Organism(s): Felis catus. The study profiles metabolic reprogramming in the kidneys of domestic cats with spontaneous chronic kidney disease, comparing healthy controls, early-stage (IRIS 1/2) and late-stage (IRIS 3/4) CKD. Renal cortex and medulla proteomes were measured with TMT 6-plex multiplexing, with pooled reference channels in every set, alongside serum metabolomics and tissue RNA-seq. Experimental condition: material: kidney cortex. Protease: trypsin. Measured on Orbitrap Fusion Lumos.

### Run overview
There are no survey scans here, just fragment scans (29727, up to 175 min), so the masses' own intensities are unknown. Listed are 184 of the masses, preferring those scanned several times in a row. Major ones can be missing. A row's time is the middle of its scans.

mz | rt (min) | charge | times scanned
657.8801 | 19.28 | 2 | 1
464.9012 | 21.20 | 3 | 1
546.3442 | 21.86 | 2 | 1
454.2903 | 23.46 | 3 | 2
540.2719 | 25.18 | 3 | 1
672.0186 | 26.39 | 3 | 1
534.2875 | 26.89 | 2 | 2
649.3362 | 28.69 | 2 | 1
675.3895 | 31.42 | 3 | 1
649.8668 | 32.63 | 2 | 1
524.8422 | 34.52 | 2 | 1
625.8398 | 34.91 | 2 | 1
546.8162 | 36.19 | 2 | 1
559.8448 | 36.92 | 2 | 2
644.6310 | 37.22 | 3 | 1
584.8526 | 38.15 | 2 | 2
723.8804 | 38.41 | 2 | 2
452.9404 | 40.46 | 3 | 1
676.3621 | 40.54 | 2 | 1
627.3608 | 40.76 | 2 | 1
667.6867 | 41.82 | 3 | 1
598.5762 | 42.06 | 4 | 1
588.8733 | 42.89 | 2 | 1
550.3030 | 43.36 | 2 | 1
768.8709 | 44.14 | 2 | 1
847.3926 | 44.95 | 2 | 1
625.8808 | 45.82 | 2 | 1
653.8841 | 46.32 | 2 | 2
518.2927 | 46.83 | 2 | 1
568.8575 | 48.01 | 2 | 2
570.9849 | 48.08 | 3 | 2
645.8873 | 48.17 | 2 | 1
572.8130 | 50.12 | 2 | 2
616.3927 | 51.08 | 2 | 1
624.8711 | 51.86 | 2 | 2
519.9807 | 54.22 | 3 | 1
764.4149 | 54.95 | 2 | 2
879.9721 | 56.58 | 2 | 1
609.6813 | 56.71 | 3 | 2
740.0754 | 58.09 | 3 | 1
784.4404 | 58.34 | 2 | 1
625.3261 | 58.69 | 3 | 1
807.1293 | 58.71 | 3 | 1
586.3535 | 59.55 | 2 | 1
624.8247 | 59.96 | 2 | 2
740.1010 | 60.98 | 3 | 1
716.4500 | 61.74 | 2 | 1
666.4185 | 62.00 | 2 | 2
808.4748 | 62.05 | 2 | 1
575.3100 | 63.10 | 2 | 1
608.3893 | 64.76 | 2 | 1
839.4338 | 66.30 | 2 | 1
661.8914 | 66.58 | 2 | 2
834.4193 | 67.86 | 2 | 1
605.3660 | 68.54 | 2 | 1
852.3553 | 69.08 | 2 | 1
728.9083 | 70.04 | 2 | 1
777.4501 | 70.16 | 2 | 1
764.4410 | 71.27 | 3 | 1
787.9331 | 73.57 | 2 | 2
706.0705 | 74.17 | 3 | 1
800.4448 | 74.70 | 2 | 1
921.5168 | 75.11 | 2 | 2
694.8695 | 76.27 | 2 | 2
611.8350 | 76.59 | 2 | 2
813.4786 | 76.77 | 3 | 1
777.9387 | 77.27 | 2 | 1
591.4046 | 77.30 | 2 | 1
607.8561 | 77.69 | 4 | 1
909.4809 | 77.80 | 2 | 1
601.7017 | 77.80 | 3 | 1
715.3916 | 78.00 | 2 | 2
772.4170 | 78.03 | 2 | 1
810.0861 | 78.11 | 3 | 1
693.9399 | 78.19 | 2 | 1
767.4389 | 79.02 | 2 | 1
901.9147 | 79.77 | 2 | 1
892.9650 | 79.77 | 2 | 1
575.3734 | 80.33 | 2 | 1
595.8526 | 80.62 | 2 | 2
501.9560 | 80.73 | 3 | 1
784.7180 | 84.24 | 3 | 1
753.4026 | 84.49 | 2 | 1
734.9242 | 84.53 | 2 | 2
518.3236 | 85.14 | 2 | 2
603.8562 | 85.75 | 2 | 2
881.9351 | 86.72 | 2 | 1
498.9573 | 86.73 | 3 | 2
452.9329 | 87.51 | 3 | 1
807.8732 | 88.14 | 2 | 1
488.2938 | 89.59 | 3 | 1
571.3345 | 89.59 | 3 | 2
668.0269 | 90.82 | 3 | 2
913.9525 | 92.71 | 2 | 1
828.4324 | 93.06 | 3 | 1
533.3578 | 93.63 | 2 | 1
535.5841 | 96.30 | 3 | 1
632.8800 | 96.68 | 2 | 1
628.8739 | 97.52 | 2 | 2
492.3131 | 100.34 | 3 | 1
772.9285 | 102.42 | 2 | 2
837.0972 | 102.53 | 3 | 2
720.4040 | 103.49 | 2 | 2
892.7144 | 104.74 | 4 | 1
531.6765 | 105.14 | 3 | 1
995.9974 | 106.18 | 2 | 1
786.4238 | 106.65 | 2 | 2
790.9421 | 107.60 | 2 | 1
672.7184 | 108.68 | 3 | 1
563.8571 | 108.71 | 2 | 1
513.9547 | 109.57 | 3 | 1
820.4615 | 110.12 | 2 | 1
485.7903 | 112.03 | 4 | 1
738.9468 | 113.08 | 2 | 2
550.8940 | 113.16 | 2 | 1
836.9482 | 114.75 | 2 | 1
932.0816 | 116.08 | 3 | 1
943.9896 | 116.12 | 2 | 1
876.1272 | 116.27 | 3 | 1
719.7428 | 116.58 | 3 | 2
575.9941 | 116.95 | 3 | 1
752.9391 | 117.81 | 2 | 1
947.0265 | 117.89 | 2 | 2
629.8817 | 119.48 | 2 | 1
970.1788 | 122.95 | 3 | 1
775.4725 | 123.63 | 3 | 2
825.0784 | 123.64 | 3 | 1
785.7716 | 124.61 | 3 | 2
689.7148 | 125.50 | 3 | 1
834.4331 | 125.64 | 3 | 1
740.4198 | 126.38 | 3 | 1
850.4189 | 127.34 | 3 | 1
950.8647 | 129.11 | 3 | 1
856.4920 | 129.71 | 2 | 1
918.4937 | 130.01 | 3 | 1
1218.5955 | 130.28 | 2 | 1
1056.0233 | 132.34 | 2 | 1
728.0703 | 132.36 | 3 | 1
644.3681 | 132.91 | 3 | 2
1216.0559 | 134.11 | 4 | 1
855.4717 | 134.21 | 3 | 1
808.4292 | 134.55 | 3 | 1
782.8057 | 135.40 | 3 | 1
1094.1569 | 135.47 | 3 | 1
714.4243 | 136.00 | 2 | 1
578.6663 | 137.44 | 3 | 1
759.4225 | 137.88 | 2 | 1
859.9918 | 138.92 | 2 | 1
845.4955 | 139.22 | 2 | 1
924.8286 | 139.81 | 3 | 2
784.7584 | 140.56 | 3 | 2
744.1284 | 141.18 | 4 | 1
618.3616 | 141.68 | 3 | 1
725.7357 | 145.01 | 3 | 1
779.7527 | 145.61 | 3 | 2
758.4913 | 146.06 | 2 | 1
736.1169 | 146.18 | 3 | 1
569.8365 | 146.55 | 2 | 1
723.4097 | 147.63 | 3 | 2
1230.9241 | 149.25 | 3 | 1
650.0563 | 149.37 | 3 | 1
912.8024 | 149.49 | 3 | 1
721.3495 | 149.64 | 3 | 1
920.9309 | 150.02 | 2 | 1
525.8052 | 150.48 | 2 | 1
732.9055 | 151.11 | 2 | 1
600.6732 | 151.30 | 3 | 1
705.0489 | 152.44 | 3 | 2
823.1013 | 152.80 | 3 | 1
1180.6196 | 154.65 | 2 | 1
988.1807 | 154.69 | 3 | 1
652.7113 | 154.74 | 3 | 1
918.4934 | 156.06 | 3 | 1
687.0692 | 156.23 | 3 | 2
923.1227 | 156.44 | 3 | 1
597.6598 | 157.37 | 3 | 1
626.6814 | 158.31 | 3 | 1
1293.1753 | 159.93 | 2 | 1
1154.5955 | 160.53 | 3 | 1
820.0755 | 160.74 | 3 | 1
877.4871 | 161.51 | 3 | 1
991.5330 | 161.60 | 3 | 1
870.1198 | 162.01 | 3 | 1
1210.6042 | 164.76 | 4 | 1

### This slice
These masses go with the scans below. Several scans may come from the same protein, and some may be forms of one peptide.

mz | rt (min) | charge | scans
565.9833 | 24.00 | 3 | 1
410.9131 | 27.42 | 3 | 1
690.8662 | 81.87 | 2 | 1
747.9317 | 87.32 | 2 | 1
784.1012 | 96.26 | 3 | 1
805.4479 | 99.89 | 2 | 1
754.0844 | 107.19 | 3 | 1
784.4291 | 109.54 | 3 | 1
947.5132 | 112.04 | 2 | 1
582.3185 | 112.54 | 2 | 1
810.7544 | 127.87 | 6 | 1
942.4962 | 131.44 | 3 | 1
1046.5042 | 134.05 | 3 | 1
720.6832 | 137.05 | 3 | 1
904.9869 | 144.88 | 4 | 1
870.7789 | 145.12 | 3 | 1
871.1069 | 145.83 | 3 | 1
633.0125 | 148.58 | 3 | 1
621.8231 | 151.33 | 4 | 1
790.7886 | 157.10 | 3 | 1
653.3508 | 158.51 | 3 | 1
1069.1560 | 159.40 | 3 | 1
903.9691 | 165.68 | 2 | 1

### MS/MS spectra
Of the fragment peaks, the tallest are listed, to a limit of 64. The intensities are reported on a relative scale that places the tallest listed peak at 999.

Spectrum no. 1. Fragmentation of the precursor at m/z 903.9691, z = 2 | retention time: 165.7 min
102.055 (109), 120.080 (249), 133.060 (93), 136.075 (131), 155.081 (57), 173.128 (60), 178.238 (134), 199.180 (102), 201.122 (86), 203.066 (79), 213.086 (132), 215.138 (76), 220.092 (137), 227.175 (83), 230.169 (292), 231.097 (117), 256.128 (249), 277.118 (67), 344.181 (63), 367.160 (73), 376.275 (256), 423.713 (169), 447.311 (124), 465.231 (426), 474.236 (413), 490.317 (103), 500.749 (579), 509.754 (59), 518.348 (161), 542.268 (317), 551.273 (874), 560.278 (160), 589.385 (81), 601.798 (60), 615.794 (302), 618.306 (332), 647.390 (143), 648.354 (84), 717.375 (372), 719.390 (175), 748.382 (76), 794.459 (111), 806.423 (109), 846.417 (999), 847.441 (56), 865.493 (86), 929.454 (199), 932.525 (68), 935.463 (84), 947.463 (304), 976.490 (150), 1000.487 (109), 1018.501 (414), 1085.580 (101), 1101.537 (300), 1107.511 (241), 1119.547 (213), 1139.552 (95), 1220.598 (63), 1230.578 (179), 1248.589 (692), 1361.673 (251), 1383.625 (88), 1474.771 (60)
Plausible peptides:
- (tmt)-SWDVETATELLLSN [0.99]
Assignments: {"846.417": "b5", "1248.589": "b9", "1018.501": "b7", "717.375": "b4", "618.306": "b3", "947.463": "b6", "1101.537": "b8-H2O", "230.169": "cleaved tag", "1361.673": "b10", "1119.547": "b8", "929.454": "b6-H2O", "1230.578": "b9-H2O", "220.092": "y2", "1000.487": "b7-H2O", "102.055": "imm(E)", "133.060": "y1", "203.066": "y2-NH3", "1220.598": "a9", "344.181": "int TEL"}

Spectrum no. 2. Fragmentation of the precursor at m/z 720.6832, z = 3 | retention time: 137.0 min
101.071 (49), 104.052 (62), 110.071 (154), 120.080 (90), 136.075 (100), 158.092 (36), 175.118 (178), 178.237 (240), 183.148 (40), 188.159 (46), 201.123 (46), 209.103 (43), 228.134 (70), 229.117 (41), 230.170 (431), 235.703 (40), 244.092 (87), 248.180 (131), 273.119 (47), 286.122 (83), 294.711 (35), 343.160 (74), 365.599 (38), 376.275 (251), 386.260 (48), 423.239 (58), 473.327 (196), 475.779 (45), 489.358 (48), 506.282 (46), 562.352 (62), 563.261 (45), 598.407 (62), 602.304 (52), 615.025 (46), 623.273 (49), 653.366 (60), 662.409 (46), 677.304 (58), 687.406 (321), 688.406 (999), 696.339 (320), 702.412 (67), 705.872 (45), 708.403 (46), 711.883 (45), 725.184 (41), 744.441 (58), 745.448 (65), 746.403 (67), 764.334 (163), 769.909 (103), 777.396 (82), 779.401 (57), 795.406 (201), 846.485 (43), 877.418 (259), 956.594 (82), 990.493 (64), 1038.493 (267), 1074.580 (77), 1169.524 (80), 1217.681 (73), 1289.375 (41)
Plausible peptides:
- (tmt)-YSSEVQDMILSNAMADR selected as M+1 [0.99]
Assignments: {"230.170": "cleaved tag", "696.339": "b4", "1038.493": "b7", "877.418": "y8", "795.406": "b5", "175.118": "y1", "764.334": "y7", "136.075": "imm(Y)", "777.396": "b5-H2O", "1169.524": "b8", "343.160": "int VQD", "990.493": "y9", "104.052": "imm(M)", "677.304": "y6", "101.071": "imm(Q)", "273.119": "y2-NH3", "563.261": "y5", "158.092": "y1-NH3"}

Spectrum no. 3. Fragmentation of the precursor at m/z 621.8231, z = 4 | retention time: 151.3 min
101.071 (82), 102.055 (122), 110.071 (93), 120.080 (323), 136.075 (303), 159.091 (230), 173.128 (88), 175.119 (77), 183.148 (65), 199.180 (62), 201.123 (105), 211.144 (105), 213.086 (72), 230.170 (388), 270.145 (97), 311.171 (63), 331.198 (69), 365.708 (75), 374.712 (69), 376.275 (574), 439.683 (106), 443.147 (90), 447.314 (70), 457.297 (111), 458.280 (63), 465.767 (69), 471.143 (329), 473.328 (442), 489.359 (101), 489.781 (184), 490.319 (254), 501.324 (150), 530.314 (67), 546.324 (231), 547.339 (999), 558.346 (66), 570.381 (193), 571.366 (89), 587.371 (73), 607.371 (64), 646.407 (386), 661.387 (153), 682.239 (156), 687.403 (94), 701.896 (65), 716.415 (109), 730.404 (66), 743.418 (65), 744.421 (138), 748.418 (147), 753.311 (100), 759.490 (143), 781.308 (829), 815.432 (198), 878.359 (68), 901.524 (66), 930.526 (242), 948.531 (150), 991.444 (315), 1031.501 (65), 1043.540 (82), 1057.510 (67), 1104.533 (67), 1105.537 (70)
Plausible peptides:
- (tmt)-GITWGEETLM(ox)EYLENPK(tmt) [0.90]
Assignments: {"376.275": "y1", "473.328": "y2", "230.170": "cleaved tag", "136.075": "imm(Y)", "159.091": "imm(W)", "501.324": "b3", "744.421": "b5", "102.055": "imm(E)", "716.415": "y4", "687.403": "b4", "587.371": "y3"}

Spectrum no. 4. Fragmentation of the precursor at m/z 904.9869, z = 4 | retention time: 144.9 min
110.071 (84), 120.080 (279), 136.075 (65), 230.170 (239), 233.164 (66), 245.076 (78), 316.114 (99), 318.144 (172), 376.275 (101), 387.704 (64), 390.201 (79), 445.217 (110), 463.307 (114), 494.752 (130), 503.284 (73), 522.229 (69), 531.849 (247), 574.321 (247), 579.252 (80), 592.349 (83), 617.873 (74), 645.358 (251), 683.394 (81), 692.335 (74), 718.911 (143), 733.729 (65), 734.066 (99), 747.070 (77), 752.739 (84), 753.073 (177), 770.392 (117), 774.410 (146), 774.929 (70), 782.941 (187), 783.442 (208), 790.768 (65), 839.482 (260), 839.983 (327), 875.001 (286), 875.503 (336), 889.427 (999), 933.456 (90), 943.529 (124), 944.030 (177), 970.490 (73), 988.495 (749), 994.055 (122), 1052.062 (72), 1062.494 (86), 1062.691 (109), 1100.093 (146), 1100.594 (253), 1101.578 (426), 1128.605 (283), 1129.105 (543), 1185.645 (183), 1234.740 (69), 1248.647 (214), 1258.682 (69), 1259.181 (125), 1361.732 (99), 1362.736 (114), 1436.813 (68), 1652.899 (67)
Plausible peptides:
- (tmt)-C(cam)LAAEDVIFIGPDTHAIQAMGDK(tmt)IESK(tmt) [0.99]
Assignments: {"889.427": "b6", "988.495": "b7", "1129.105": "y17^2+i", "1101.578": "b8", "875.503": "y12^2+i", "839.983": "y11^2+i", "875.001": "y12^2", "1128.605": "y17^2", "120.080": "imm(F)", "839.482": "y11^2", "1100.594": "y16^2+i", "645.358": "b4", "531.849": "y5^2", "574.321": "b3", "230.170": "cleaved tag", "1248.647": "b9", "783.442": "y10^2+i", "782.941": "y10^2", "753.073": "y17^3+i", "944.030": "y13^2+i", "1100.093": "y16^2", "718.911": "y9^2", "1259.181": "y19^2+i", "943.529": "y13^2", "994.055": "y14^2", "1362.736": "b10+i", "463.307": "y2", "1062.691": "y5", "376.275": "y1", "316.114": "int AED", "734.066": "y16^3+i", "1361.732": "b10", "110.071": "imm(H)", "752.739": "y17^3", "592.349": "y3", "683.394": "y8^2", "390.201": "b1", "245.076": "int ED", "617.873": "y7^2", "970.490": "b16^2", "503.284": "b2", "1258.682": "y19^2", "522.229": "int PDTHA", "1234.740": "y7", "1436.813": "y9", "733.729": "y16^3"}

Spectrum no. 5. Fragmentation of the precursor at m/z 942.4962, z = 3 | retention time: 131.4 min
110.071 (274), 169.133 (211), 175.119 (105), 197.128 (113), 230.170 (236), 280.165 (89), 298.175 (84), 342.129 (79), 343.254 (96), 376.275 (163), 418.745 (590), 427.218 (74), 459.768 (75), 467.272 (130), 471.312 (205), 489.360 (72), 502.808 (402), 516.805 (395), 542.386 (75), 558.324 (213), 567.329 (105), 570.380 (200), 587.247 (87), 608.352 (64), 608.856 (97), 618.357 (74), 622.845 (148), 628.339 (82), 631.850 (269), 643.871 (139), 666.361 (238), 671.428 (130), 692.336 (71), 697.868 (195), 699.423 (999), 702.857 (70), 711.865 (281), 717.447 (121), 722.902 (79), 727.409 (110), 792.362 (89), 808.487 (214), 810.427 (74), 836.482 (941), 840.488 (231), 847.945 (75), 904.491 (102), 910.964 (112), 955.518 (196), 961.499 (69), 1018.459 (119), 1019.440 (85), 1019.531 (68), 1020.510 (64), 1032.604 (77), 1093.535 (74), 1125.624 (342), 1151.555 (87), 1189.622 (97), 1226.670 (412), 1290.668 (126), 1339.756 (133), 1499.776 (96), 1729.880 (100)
Plausible peptides:
- (tmt)-LQVEHPVTEC(cam)ITGLDLVQEM(ox)IR [0.99]
Assignments: {"699.423": "b4", "836.482": "b5", "418.745": "b5^2", "1226.670": "y11-CH4SO", "516.805": "b7^2", "1125.624": "y10-CH4SO", "711.865": "b10^2", "110.071": "imm(H)", "631.850": "b9^2", "230.170": "cleaved tag", "840.488": "y7-CH4SO", "808.487": "a5", "558.324": "b8-H2O^2", "169.133": "int PV-CO", "471.312": "b2", "570.380": "b3", "955.518": "y8-CH4SO", "622.845": "b9-H2O^2", "1339.756": "y12-CH4SO", "467.272": "b6^2", "671.428": "a4", "1290.668": "y11", "197.128": "int PV", "727.409": "y6-CH4SO", "175.119": "y1", "567.329": "b8^2", "904.491": "y7", "1729.880": "y15-CH4SO", "1189.622": "y10", "343.254": "b1", "280.165": "int PVT-H2O", "587.247": "int PVTEC(cam)", "298.175": "int PVT", "628.339": "y5-CH4SO", "1032.604": "b7", "542.386": "a3", "427.218": "int PVTE", "692.336": "y5", "702.857": "b10-H2O^2", "961.499": "b15^2"}

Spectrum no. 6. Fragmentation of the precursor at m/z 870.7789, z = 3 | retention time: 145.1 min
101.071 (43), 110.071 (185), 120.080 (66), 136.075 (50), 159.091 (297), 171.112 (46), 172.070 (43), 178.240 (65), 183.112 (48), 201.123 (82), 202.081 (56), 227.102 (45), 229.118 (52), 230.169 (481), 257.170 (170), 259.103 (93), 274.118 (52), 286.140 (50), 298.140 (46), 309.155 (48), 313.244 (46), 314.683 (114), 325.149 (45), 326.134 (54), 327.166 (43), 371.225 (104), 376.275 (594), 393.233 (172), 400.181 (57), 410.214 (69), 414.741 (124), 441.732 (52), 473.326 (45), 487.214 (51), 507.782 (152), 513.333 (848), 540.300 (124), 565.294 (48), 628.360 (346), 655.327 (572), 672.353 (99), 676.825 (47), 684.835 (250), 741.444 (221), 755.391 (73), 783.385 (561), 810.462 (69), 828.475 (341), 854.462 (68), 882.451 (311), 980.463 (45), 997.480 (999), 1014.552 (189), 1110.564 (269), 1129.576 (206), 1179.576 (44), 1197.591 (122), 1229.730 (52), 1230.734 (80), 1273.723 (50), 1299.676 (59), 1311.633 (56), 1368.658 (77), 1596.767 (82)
Plausible peptides:
- (tmt)-YFDQVDISNGLDWSLDHK(tmt) [0.99]
Assignments: {"997.480": "b6", "513.333": "y2", "376.275": "y1", "655.327": "b3", "783.385": "b4", "230.169": "cleaved tag", "628.360": "y3", "828.475": "y5", "882.451": "b5", "159.091": "imm(W)", "1110.564": "b7", "741.444": "y4", "1129.576": "y7", "1014.552": "y6", "110.071": "imm(H)", "393.233": "b1", "257.170": "y2^2", "507.782": "y6^2", "414.741": "y5^2", "540.300": "b2", "1197.591": "b8", "314.683": "y3^2", "371.225": "y4^2", "259.103": "int SNG", "1596.767": "b12", "201.123": "int IS", "1368.658": "b10", "755.391": "a4", "810.462": "y5-H2O", "854.462": "a5", "120.080": "imm(F)", "1299.676": "y9", "400.181": "int NGLD", "202.081": "int SN", "1311.633": "b9", "274.118": "int WS", "229.118": "int DI", "136.075": "imm(Y)", "286.140": "int GLD", "565.294": "y7^2", "183.112": "int IS-H2O", "171.112": "int GL", "1179.576": "b8-H2O", "172.070": "int NG", "101.071": "imm(Q)"}

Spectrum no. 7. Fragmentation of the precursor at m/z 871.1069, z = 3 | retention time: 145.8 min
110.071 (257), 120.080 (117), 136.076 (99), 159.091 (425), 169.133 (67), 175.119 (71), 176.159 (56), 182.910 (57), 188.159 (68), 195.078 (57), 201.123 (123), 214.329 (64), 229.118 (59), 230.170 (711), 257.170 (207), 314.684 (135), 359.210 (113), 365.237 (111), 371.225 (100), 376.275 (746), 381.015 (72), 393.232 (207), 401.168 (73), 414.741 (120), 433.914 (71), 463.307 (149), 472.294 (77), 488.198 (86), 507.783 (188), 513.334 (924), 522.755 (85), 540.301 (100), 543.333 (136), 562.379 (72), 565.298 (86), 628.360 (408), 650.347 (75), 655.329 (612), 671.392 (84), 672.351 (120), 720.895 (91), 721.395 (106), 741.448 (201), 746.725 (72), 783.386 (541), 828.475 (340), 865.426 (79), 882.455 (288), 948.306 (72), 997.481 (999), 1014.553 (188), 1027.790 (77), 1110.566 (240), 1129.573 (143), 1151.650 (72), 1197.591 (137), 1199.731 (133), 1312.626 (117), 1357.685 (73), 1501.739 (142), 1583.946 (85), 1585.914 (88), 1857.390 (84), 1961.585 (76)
Relative to scan 6, this peptide measures about 0.98 Da heavier. Recurring here: scan 6's y4, y4^2, y5, y5^2, y6, y6^2, y7 and y7^2. Moved by the same mass: scan 6's b9 to 1312.626.
Plausible peptides:
- (tmt)-YFDQVDISN(deam)GLDWSLDHK(tmt) [0.99]
Assignments: {"997.481": "b6", "513.334": "y2", "376.275": "y1", "230.170": "cleaved tag", "655.329": "b3", "783.386": "b4", "159.091": "imm(W)", "628.360": "y3", "828.475": "y5", "882.455": "b5", "110.071": "imm(H)", "1110.566": "b7", "257.170": "y2^2", "393.232": "b1", "741.448": "y4", "507.783": "y6^2", "1014.553": "y6", "1129.573": "y7", "1501.739": "y11", "1197.591": "b8", "314.684": "y3^2", "201.123": "int IS", "414.741": "y5^2", "120.080": "imm(F)", "1312.626": "b9", "365.237": "a1", "540.301": "b2", "371.225": "y4^2", "136.076": "imm(Y)", "565.298": "y7^2", "865.426": "y13^2", "650.347": "y9^2", "401.168": "int N(deam)GLD", "229.118": "int DI"}

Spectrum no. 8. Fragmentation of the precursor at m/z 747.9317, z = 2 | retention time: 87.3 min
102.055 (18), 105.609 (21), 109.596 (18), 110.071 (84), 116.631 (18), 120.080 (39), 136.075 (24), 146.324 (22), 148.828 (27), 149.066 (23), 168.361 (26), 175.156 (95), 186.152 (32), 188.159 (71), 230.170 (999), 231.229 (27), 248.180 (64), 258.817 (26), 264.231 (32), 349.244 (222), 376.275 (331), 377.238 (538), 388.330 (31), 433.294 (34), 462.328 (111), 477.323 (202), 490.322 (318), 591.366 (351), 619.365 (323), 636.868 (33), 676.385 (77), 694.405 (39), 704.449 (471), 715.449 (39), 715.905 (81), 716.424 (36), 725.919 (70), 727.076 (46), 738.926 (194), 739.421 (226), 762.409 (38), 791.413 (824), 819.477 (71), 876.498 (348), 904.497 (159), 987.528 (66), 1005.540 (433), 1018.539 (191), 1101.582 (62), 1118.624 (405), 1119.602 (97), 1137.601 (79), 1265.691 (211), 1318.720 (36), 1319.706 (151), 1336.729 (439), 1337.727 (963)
Plausible peptides:
- (tmt)-FIEGDINTK(tmt) [0.99]
Assignments: {"230.170": "cleaved tag", "791.413": "b5", "377.238": "b1", "704.449": "y4", "1005.540": "y7", "1118.624": "y8", "591.366": "y3", "876.498": "y6", "376.275": "y1", "619.365": "b3", "490.322": "b2", "739.421": "p-NH3^2", "349.244": "a1", "477.323": "y2", "738.926": "p-H2O^2", "1018.539": "b7", "904.497": "b6", "462.328": "a2", "676.385": "b4", "819.477": "y5", "987.528": "y7-H2O", "1101.582": "b8-H2O", "120.080": "imm(F)", "102.055": "imm(E)"}

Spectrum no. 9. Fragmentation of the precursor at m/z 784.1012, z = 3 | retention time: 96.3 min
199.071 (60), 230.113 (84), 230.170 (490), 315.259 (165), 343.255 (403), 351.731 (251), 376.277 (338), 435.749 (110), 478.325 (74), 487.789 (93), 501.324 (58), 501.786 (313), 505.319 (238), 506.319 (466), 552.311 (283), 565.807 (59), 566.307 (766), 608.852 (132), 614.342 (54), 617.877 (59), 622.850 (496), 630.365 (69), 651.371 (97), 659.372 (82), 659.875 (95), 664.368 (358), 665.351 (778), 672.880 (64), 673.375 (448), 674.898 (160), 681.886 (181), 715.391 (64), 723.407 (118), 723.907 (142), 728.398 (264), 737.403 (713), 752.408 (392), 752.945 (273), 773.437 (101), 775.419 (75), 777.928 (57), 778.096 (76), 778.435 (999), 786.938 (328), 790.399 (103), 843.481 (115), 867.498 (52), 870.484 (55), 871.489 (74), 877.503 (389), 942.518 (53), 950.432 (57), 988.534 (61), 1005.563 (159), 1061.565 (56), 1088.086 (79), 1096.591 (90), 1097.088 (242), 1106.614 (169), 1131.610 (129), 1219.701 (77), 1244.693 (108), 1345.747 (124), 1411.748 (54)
Plausible peptides:
- (tmt)-K(tmt)DNGEELTQVLC(cam)EK(tmt) [0.99]
Assignments: {"778.435": "y4", "665.351": "y3", "566.307": "b6^2", "737.403": "b9^2", "622.850": "b7^2", "230.170": "cleaved tag", "673.375": "b8^2", "877.503": "y5", "664.368": "b8-H2O^2", "376.277": "y1", "786.938": "b10^2", "501.786": "b5^2", "728.398": "b9-H2O^2", "351.731": "b2^2", "505.319": "y2", "1106.614": "y7", "1005.563": "y6", "1131.610": "b6", "1345.747": "b8", "843.481": "b11^2", "1244.693": "b7", "230.113": "int TQ", "1219.701": "y8", "778.096": "p-H2O^3", "988.534": "y6-NH3", "777.928": "b10-H2O^2", "614.342": "b7-NH3^2"}

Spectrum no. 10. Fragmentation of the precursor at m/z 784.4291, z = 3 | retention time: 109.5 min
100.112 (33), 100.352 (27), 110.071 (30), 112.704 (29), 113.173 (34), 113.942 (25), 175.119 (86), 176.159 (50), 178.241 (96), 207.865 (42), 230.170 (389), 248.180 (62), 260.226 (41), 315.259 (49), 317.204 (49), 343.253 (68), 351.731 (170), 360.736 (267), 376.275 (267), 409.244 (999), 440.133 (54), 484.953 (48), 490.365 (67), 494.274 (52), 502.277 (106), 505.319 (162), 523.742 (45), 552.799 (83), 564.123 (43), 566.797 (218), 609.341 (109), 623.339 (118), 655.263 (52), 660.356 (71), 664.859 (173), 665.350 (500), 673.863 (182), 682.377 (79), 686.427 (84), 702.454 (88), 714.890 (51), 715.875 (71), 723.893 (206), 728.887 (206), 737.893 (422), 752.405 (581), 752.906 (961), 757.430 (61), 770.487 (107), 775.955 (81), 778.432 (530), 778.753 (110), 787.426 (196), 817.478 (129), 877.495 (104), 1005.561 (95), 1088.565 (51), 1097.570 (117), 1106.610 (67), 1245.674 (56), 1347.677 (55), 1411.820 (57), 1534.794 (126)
Against scan 9, this peptide measures about 0.98 Da heavier. Recurring here: that scan's b2^2, y1, y2, y3, y4, y5, y6 and y7. Shifted by that mass, divided by the ion's charge: scan 9's b5^2 to 502.277, b6^2 to 566.797, b7 to 1245.674, b7^2 to 623.339, b8^2 to 673.863.
Plausible peptides:
- (tmt)-K(tmt)DN(deam)GEELTQVLC(cam)EK(tmt) [0.99]
Assignments: {"409.244": "b3^2", "778.432": "y4", "665.350": "y3", "737.893": "b9^2", "230.170": "cleaved tag", "376.275": "y1", "566.797": "b6^2", "728.887": "b9-H2O^2", "787.426": "b10^2", "673.863": "b8^2", "664.859": "b8-H2O^2", "351.731": "b2^2", "505.319": "y2", "817.478": "b3", "1534.794": "y11", "623.339": "b7^2", "778.753": "p-NH3^3", "502.277": "b5^2", "877.495": "y5", "1005.561": "y6", "702.454": "b2", "1106.610": "y7", "1245.674": "b7", "494.274": "y6-H2O^2"}

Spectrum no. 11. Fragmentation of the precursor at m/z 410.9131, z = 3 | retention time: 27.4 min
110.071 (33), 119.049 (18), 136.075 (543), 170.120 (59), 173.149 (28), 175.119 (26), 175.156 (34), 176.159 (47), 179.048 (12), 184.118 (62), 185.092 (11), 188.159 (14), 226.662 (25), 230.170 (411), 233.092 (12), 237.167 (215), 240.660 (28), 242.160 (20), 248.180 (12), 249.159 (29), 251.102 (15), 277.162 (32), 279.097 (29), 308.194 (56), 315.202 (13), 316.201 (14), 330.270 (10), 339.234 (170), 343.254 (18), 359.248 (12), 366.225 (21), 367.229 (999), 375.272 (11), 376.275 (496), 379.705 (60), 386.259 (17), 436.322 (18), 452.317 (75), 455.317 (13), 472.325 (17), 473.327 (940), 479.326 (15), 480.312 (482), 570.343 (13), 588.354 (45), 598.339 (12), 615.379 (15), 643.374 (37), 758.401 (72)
Plausible peptides: unassigned

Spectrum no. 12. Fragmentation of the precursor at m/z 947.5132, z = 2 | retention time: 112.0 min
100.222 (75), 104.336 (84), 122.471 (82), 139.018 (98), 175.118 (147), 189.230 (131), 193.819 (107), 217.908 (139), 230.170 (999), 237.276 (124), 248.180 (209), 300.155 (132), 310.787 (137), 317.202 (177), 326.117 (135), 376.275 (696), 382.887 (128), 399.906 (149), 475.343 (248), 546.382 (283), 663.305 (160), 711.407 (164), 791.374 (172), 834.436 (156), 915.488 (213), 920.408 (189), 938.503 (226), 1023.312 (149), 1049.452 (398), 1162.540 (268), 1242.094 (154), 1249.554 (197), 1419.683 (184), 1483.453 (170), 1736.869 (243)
Plausible peptides:
- (tmt)-SWC(cam)QEELSVAVK(tmt) [0.99]
Assignments: {"230.170": "cleaved tag", "376.275": "y1", "1049.452": "b6", "546.382": "y3", "1162.540": "b7", "475.343": "y2", "938.503": "p-H2O^2", "1249.554": "b8", "920.408": "b5", "1419.683": "b10", "317.202": "b1", "791.374": "b4", "663.305": "b3"}

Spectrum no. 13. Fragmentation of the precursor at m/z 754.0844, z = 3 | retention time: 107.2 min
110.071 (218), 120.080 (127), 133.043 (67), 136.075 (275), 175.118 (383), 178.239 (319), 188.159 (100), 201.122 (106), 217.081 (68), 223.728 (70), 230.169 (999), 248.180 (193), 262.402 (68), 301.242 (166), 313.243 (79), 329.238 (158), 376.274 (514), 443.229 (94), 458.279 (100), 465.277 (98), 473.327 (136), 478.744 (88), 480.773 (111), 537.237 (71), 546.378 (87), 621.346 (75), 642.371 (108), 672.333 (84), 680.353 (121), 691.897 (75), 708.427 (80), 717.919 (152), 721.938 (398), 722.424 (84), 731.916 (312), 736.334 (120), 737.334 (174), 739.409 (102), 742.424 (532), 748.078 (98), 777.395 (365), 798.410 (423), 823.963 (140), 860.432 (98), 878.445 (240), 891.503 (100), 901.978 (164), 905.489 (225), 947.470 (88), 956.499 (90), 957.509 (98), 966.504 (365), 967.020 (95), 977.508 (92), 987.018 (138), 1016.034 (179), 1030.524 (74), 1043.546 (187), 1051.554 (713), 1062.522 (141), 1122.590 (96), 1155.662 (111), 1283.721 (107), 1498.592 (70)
Plausible peptides:
- (tmt)-VEGFDTVQK(tmt)PSYYIR [0.99]
Assignments: {"230.169": "cleaved tag", "742.424": "y10^2", "798.410": "y6", "175.118": "y1", "966.504": "y14^2", "777.395": "b5", "731.916": "b9^2", "136.075": "imm(Y)", "878.445": "b6", "905.489": "b12^2", "301.242": "a1", "901.978": "y13^2", "329.238": "b1", "823.963": "b11^2", "987.018": "b13^2", "120.080": "imm(F)", "1155.662": "y7", "642.371": "y8^2", "1283.721": "y8", "201.122": "int TV", "458.279": "b2", "748.078": "p-H2O^3", "860.432": "b6-H2O", "977.508": "b7", "691.897": "y9^2", "217.081": "int DT"}

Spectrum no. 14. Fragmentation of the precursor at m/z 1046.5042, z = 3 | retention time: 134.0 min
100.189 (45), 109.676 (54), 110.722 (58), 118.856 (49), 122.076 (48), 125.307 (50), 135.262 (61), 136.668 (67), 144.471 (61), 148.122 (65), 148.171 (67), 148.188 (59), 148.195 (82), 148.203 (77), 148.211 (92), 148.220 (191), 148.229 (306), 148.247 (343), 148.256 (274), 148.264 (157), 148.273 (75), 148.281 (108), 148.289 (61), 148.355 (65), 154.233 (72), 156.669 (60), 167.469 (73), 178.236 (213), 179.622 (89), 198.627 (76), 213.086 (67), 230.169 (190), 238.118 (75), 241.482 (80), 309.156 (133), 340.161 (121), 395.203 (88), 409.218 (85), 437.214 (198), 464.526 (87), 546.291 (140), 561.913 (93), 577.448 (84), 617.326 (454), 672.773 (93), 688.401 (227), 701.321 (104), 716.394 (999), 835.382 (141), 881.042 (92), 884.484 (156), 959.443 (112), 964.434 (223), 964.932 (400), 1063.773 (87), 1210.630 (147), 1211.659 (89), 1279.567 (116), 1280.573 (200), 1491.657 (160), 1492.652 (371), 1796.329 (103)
Plausible peptides:
- (tmt)-MGQAVPAPTGAPPGGQPDYSAAWAEYYR [0.90]
Assignments: {"716.394": "b5", "617.326": "b4", "964.932": "y17^2+i", "688.401": "a5", "964.434": "y17^2", "437.214": "int PPGGQ", "230.169": "cleaved tag", "1491.657": "y12", "884.484": "b7", "1210.630": "b11", "546.291": "b3", "309.156": "int PPGG", "340.161": "int PGGQ", "1279.567": "y10", "701.321": "y5"}

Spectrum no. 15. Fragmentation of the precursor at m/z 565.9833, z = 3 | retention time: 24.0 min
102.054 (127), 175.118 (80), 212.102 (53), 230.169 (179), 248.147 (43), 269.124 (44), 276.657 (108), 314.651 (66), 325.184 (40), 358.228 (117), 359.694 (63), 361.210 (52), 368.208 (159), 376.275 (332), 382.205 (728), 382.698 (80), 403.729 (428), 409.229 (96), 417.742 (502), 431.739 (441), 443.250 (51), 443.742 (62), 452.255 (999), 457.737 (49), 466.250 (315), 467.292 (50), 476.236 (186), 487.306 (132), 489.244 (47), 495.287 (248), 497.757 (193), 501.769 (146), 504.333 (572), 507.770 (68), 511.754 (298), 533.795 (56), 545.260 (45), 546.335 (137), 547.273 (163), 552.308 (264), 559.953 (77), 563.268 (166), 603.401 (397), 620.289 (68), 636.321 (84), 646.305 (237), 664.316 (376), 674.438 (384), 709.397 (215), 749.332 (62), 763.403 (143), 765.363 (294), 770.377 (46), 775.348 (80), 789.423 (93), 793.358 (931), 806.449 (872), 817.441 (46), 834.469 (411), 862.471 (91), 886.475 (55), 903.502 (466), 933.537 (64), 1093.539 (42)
Plausible peptides:
- (tmt)-QHGPNVC(cam)AVQK(tmt) [0.99]
Assignments: {"382.205": "b5^2", "504.333": "y2", "417.742": "y5^2", "431.739": "b6^2", "834.469": "y5", "603.401": "y3", "674.438": "y4", "376.275": "y1", "511.754": "b7^2", "552.308": "b3", "495.287": "b2", "230.169": "cleaved tag", "547.273": "b8^2", "763.403": "b5", "487.306": "y2-NH3", "358.228": "b1", "276.657": "b3^2", "409.229": "y5-NH3^2", "862.471": "b6", "933.537": "y6", "212.102": "int PN", "467.292": "a2", "817.441": "y5-NH3", "269.124": "int GPN", "248.147": "b2^2", "1093.539": "b8", "325.184": "b4^2"}

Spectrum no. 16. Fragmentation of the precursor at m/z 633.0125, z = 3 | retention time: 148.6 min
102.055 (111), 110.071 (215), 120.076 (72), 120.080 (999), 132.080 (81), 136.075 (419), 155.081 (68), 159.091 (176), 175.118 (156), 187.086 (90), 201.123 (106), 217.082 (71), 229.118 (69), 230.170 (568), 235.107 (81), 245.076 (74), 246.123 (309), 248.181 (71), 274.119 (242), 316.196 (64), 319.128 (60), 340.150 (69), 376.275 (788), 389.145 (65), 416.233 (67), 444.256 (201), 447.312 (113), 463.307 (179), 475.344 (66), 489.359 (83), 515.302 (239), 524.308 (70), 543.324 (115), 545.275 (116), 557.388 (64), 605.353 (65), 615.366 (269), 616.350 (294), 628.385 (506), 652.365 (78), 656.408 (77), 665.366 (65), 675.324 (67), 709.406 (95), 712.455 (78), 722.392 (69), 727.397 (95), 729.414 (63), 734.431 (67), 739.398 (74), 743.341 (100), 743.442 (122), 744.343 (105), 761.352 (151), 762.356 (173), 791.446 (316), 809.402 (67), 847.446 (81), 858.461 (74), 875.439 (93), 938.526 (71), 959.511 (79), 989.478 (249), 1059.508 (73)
Plausible peptides:
- (tmt)-DAVLYFSESLVPTAR [0.99]
Assignments: {"120.080": "imm(F)", "230.170": "cleaved tag", "628.385": "b4", "136.075": "imm(Y)", "791.446": "b5", "515.302": "b3", "444.256": "y4", "175.118": "y1", "743.442": "y7", "545.275": "y10-NH3^2", "543.324": "y5", "102.055": "imm(E)", "959.511": "y9", "656.408": "y6", "938.526": "b6", "416.233": "b2"}

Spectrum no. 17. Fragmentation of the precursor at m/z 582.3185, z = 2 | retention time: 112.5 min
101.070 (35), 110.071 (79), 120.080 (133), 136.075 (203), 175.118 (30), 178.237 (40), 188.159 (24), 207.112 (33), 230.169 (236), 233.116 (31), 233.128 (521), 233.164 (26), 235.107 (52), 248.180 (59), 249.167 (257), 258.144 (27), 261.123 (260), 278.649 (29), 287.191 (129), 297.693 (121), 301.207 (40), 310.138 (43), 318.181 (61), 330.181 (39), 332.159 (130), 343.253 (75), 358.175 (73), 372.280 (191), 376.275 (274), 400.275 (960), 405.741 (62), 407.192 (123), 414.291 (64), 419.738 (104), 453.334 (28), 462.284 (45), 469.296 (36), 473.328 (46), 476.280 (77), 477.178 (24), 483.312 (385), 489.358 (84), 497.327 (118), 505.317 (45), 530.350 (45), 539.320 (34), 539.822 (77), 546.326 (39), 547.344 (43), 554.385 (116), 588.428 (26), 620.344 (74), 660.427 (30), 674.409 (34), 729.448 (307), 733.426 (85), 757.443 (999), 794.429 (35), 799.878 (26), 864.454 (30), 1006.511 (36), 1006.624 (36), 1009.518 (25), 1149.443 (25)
Plausible peptides:
- (tmt)-GIPPYPYAG [0.98]
Assignments: {"757.443": "b5", "400.275": "b2", "729.448": "a5", "230.169": "cleaved tag", "136.075": "imm(Y)", "372.280": "a2", "332.159": "int PYA", "287.191": "b1", "407.192": "y4", "497.327": "b3", "358.175": "int PPY", "310.138": "y3"}

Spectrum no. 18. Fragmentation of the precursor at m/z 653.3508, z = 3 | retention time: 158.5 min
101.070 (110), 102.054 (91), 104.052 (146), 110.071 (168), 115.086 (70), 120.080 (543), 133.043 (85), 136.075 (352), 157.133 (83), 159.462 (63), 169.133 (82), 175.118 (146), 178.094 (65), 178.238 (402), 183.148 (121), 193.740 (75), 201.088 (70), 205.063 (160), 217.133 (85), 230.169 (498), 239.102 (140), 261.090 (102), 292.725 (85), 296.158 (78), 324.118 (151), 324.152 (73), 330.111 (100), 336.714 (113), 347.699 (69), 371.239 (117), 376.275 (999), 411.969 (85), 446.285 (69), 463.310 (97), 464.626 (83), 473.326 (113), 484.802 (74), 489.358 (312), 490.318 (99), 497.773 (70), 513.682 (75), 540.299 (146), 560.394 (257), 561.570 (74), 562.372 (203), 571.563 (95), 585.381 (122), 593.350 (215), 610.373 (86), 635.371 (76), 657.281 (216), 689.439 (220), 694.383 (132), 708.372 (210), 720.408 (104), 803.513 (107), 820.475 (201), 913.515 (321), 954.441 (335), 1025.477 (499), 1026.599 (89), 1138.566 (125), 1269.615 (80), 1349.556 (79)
Plausible peptides:
- (tmt)-SYLN(deam)MDAIMEAIK(tmt) [0.99]
Assignments: {"376.275": "y1", "1025.477": "b7", "230.169": "cleaved tag", "136.075": "imm(Y)", "954.441": "b6", "489.358": "y2", "560.394": "y3", "689.439": "y4", "593.350": "b3", "708.372": "b4", "820.475": "y5", "104.052": "imm(M)", "1138.566": "b8", "336.714": "y4-NH3^2", "102.054": "imm(E)", "1269.615": "b9"}

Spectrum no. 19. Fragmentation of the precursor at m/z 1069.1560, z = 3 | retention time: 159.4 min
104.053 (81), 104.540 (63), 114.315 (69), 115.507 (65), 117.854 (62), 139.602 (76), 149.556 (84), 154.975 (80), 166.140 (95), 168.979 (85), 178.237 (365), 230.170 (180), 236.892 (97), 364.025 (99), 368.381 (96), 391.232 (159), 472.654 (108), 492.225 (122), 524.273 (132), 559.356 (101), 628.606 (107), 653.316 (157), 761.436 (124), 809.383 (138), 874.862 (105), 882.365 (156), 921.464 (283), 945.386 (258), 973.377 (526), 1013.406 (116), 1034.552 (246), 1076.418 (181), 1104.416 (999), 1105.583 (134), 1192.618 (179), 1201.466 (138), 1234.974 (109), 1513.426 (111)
Plausible peptides:
- (tmt)-YMEC(cam)C(cam)MPPPVSMAETSAIC(cam)MAATVIR [0.90]
Assignments: {"1104.416": "b6", "973.377": "b5", "921.464": "y8", "945.386": "a5", "1034.552": "y9", "1076.418": "a6", "230.170": "cleaved tag", "1192.618": "y11", "391.232": "int PPPV", "653.316": "b3", "1201.466": "b7", "1105.583": "y10", "524.273": "b2", "761.436": "y7", "559.356": "y5", "104.053": "imm(M)"}

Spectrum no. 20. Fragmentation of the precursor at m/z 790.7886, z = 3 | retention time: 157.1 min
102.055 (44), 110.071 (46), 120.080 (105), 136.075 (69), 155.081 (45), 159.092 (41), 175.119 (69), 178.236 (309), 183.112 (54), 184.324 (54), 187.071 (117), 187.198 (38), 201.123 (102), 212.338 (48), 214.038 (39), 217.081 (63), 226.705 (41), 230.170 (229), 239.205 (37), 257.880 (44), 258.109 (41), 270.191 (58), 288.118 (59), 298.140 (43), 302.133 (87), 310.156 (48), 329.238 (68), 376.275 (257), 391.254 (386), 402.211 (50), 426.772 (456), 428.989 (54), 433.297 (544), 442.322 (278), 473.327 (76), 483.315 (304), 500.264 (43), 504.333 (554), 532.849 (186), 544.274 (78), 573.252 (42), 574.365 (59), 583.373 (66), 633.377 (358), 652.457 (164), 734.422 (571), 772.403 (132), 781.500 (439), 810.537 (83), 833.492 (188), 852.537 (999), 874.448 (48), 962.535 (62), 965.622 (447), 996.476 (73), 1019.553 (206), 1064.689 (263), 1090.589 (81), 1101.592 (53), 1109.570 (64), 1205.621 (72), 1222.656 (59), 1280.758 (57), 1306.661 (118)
Plausible peptides:
- (tmt)-VLPLEALVTDAGEVTEAGK(tmt) [0.99]
Assignments: {"852.537": "b6", "734.422": "y5", "504.333": "y3", "433.297": "y2", "965.622": "b7", "781.500": "b5", "633.377": "y4", "442.322": "b2", "1064.689": "b8", "376.275": "y1", "230.170": "cleaved tag", "1019.553": "y8", "833.492": "y6", "652.457": "b4", "1306.661": "y11", "187.071": "int DA", "201.123": "int VT", "302.133": "int TEA", "1090.589": "y9", "1205.621": "y10", "329.238": "b1", "217.081": "int TD", "962.535": "y7", "288.118": "int TDA", "1280.758": "b10", "183.112": "int VT-H2O", "102.055": "imm(E)", "258.109": "int AGE"}

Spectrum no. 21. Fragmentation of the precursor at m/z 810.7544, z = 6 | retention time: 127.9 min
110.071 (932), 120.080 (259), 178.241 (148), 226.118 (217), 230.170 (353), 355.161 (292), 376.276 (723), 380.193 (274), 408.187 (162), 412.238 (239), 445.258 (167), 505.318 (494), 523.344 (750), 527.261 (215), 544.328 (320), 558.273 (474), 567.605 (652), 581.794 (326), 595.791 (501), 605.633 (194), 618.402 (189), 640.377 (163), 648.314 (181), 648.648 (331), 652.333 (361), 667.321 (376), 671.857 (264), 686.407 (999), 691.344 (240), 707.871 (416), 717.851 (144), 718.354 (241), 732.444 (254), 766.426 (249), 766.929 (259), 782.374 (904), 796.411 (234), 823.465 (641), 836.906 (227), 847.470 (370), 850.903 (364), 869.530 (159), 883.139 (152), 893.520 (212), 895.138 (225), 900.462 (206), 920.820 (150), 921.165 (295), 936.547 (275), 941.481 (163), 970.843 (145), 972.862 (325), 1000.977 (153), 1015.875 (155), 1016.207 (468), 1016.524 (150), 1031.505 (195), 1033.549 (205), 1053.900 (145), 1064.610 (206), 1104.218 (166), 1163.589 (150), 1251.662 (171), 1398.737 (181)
Plausible peptides:
- (tmt)-NTVHDQEHIMEHLEGVINK(tmt)PEAEMSPQELQLHYFK(tmt) selected as M+1 [0.98]
Assignments: {"686.407": "y3", "110.071": "imm(H)", "782.374": "b11^2", "523.344": "y2", "376.276": "y1", "567.605": "b12^3", "823.465": "y4", "595.791": "b8^2", "1016.207": "y22^3+i", "667.321": "b15^3", "850.903": "b12^2", "652.333": "b9^2", "230.170": "cleaved tag", "648.648": "b14^3+i", "972.862": "y21^3", "544.328": "b3", "355.161": "int PQE", "936.547": "y5", "380.193": "int EHI", "120.080": "imm(F)", "766.929": "y10^2+i", "766.426": "y10^2", "718.354": "b10^2+i", "412.238": "y4^2", "796.411": "b5", "895.138": "b19^3", "226.118": "int PQ", "527.261": "b7^2", "1064.610": "y6", "1031.505": "y15-NH3^2", "648.314": "b14^3", "445.258": "b2", "1015.875": "y22^3", "883.139": "y18^3", "717.851": "b10^2"}

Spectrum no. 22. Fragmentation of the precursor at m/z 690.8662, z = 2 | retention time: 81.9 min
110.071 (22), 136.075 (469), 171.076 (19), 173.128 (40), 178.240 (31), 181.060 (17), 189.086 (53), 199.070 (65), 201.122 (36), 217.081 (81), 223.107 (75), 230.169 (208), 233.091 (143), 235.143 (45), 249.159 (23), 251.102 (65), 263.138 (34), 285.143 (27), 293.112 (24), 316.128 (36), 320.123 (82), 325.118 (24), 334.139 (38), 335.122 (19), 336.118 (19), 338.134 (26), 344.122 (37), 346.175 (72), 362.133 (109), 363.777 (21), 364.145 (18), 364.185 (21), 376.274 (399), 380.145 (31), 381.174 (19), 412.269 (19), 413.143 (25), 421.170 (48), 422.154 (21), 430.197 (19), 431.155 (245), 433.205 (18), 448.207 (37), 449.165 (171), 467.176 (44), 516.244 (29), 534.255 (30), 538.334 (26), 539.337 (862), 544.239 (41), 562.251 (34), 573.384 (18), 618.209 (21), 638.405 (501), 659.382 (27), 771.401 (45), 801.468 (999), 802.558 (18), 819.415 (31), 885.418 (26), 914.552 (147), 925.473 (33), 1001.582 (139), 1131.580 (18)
Plausible peptides:
- ESYSIYVYK(tmt) [0.99]
Assignments: {"801.468": "y4", "539.337": "y2", "638.405": "y3", "136.075": "imm(Y)", "376.274": "y1", "230.169": "cleaved tag", "449.165": "b4-H2O", "914.552": "y5", "233.091": "int SY-H2O", "1001.582": "y6", "362.133": "b3-H2O", "320.123": "int SYS-H2O", "217.081": "b2", "223.107": "int SY-CO", "346.175": "int YSI-H2O", "199.070": "b2-H2O", "251.102": "int SY", "189.086": "a2", "235.143": "int YV-CO", "467.176": "b4", "173.128": "int SI-CO", "201.122": "int SI", "562.251": "b5-H2O", "263.138": "int YV", "380.145": "b3", "338.134": "int SYS", "364.185": "int YSI"}

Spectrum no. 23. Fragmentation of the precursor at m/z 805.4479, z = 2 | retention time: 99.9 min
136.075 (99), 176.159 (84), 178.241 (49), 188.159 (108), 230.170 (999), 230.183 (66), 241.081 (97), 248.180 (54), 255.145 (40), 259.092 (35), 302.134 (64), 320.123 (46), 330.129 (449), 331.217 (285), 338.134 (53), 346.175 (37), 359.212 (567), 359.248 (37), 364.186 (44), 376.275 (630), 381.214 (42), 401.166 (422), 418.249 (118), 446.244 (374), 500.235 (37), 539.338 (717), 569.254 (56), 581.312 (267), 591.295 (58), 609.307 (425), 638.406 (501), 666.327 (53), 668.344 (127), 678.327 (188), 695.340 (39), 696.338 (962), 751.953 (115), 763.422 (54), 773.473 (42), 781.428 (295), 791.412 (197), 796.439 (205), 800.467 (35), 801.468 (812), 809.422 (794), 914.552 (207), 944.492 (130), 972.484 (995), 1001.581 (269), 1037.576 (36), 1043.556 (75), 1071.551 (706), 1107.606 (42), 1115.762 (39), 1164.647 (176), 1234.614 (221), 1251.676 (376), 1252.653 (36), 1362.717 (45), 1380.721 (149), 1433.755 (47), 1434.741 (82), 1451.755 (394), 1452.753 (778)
Relative to scan 22, this peptide measures about 229.16 Da heavier. Recurring here: that scan's y1, y2, y3, y4, y5 and y6. Shifted by that mass: that scan's b2 to 446.244, b3 to 609.307, b4 to 696.338.
Plausible peptides:
- (tmt)-ESYSIYVYK(tmt) [0.99]
Assignments: {"230.170": "cleaved tag", "972.484": "b6", "696.338": "b4", "801.468": "y4", "809.422": "b5", "539.338": "y2", "1071.551": "b7", "376.275": "y1", "359.212": "b1", "638.406": "y3", "609.307": "b3", "1251.676": "y8", "446.244": "b2", "781.428": "a5", "331.217": "a1", "1001.581": "y6", "581.312": "a3", "1234.614": "b8", "914.552": "y5", "796.439": "p-H2O^2", "791.412": "b5-H2O", "678.327": "b4-H2O", "1164.647": "y7", "944.492": "a6", "668.344": "a4", "418.249": "a2", "136.075": "imm(Y)", "1043.556": "a7", "591.295": "b3-H2O", "338.134": "int SYS", "320.123": "int SYS-H2O", "364.186": "int YSI", "359.248": "y1-NH3", "346.175": "int YSI-H2O"}

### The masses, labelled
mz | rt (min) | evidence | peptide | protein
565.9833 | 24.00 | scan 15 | (tmt)-QHGPNVC(cam)AVQK(tmt) | TGFBI
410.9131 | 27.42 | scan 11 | not assigned | -
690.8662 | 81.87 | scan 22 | ESYSIYVYK(tmt) | a variant or close relative of Histone H2B (A0ABI7YTG2)
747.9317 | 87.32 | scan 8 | (tmt)-FIEGDINTK(tmt) | PCCA
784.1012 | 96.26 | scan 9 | (tmt)-K(tmt)DNGEELTQVLC(cam)EK(tmt) | CD34
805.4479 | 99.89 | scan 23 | (tmt)-ESYSIYVYK(tmt) | a variant or close relative of Histone H2B (A0ABI7YTG2)
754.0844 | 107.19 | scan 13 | (tmt)-VEGFDTVQK(tmt)PSYYIR | PLIN2
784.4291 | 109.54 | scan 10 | (tmt)-K(tmt)DN(deam)GEELTQVLC(cam)EK(tmt) | CD34
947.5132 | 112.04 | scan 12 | (tmt)-SWC(cam)QEELSVAVK(tmt) | GCN1
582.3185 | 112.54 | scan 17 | (tmt)-GIPPYPYAG | RGN
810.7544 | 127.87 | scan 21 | (tmt)-NTVHDQEHIMEHLEGVINK(tmt)PEAEMSPQELQLHYFK(tmt) selected as M+1 | Multiple coagulation factor deficiency 2, ER cargo receptor complex subunit (A0ABI7X503)
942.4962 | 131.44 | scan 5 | (tmt)-LQVEHPVTEC(cam)ITGLDLVQEM(ox)IR | PCCA
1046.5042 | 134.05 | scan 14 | (tmt)-MGQAVPAPTGAPPGGQPDYSAAWAEYYR | a variant or close relative of FUBP1
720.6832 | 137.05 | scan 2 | (tmt)-YSSEVQDMILSNAMADR selected as M+1 | GCN1
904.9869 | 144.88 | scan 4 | (tmt)-C(cam)LAAEDVIFIGPDTHAIQAMGDK(tmt)IESK(tmt) | PCCA
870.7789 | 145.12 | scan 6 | (tmt)-YFDQVDISNGLDWSLDHK(tmt) | RGN
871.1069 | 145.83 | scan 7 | (tmt)-YFDQVDISN(deam)GLDWSLDHK(tmt) | RGN
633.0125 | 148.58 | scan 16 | (tmt)-DAVLYFSESLVPTAR | GCN1
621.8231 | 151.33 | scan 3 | (tmt)-GITWGEETLM(ox)EYLENPK(tmt) | CYCS
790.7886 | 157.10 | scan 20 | (tmt)-VLPLEALVTDAGEVTEAGK(tmt) | GCN1
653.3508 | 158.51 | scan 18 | (tmt)-SYLN(deam)MDAIMEAIK(tmt) | PCCA
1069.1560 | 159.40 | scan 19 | (tmt)-YMEC(cam)C(cam)MPPPVSMAETSAIC(cam)MAATVIR | HACL1
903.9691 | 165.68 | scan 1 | (tmt)-SWDVETATELLLSN | UBE2K

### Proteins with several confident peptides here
- Scans 2, 12, 16 and 20: 4 peptides of TOG domain-containing protein (GCN1, A0ABI7ZU50). These scans cover residues 661-679, 981-992, 2041-2055 and 2549-2565 of its 2715 residues.
- Scans 4, 5, 8 and 18: 4 peptides of Propionyl-CoA carboxylase alpha chain, mitochondrial (PCCA, A0ABI7WMA6). These scans cover residues 124-136, 159-185, 358-379 and 498-506 of its 734 residues.
- Scans 6, 7 and 17: 2 peptides of Regucalcin (RGN, A0ABI7W8U4). These scans cover residues 232-249 and 377-385 of its 385 residues.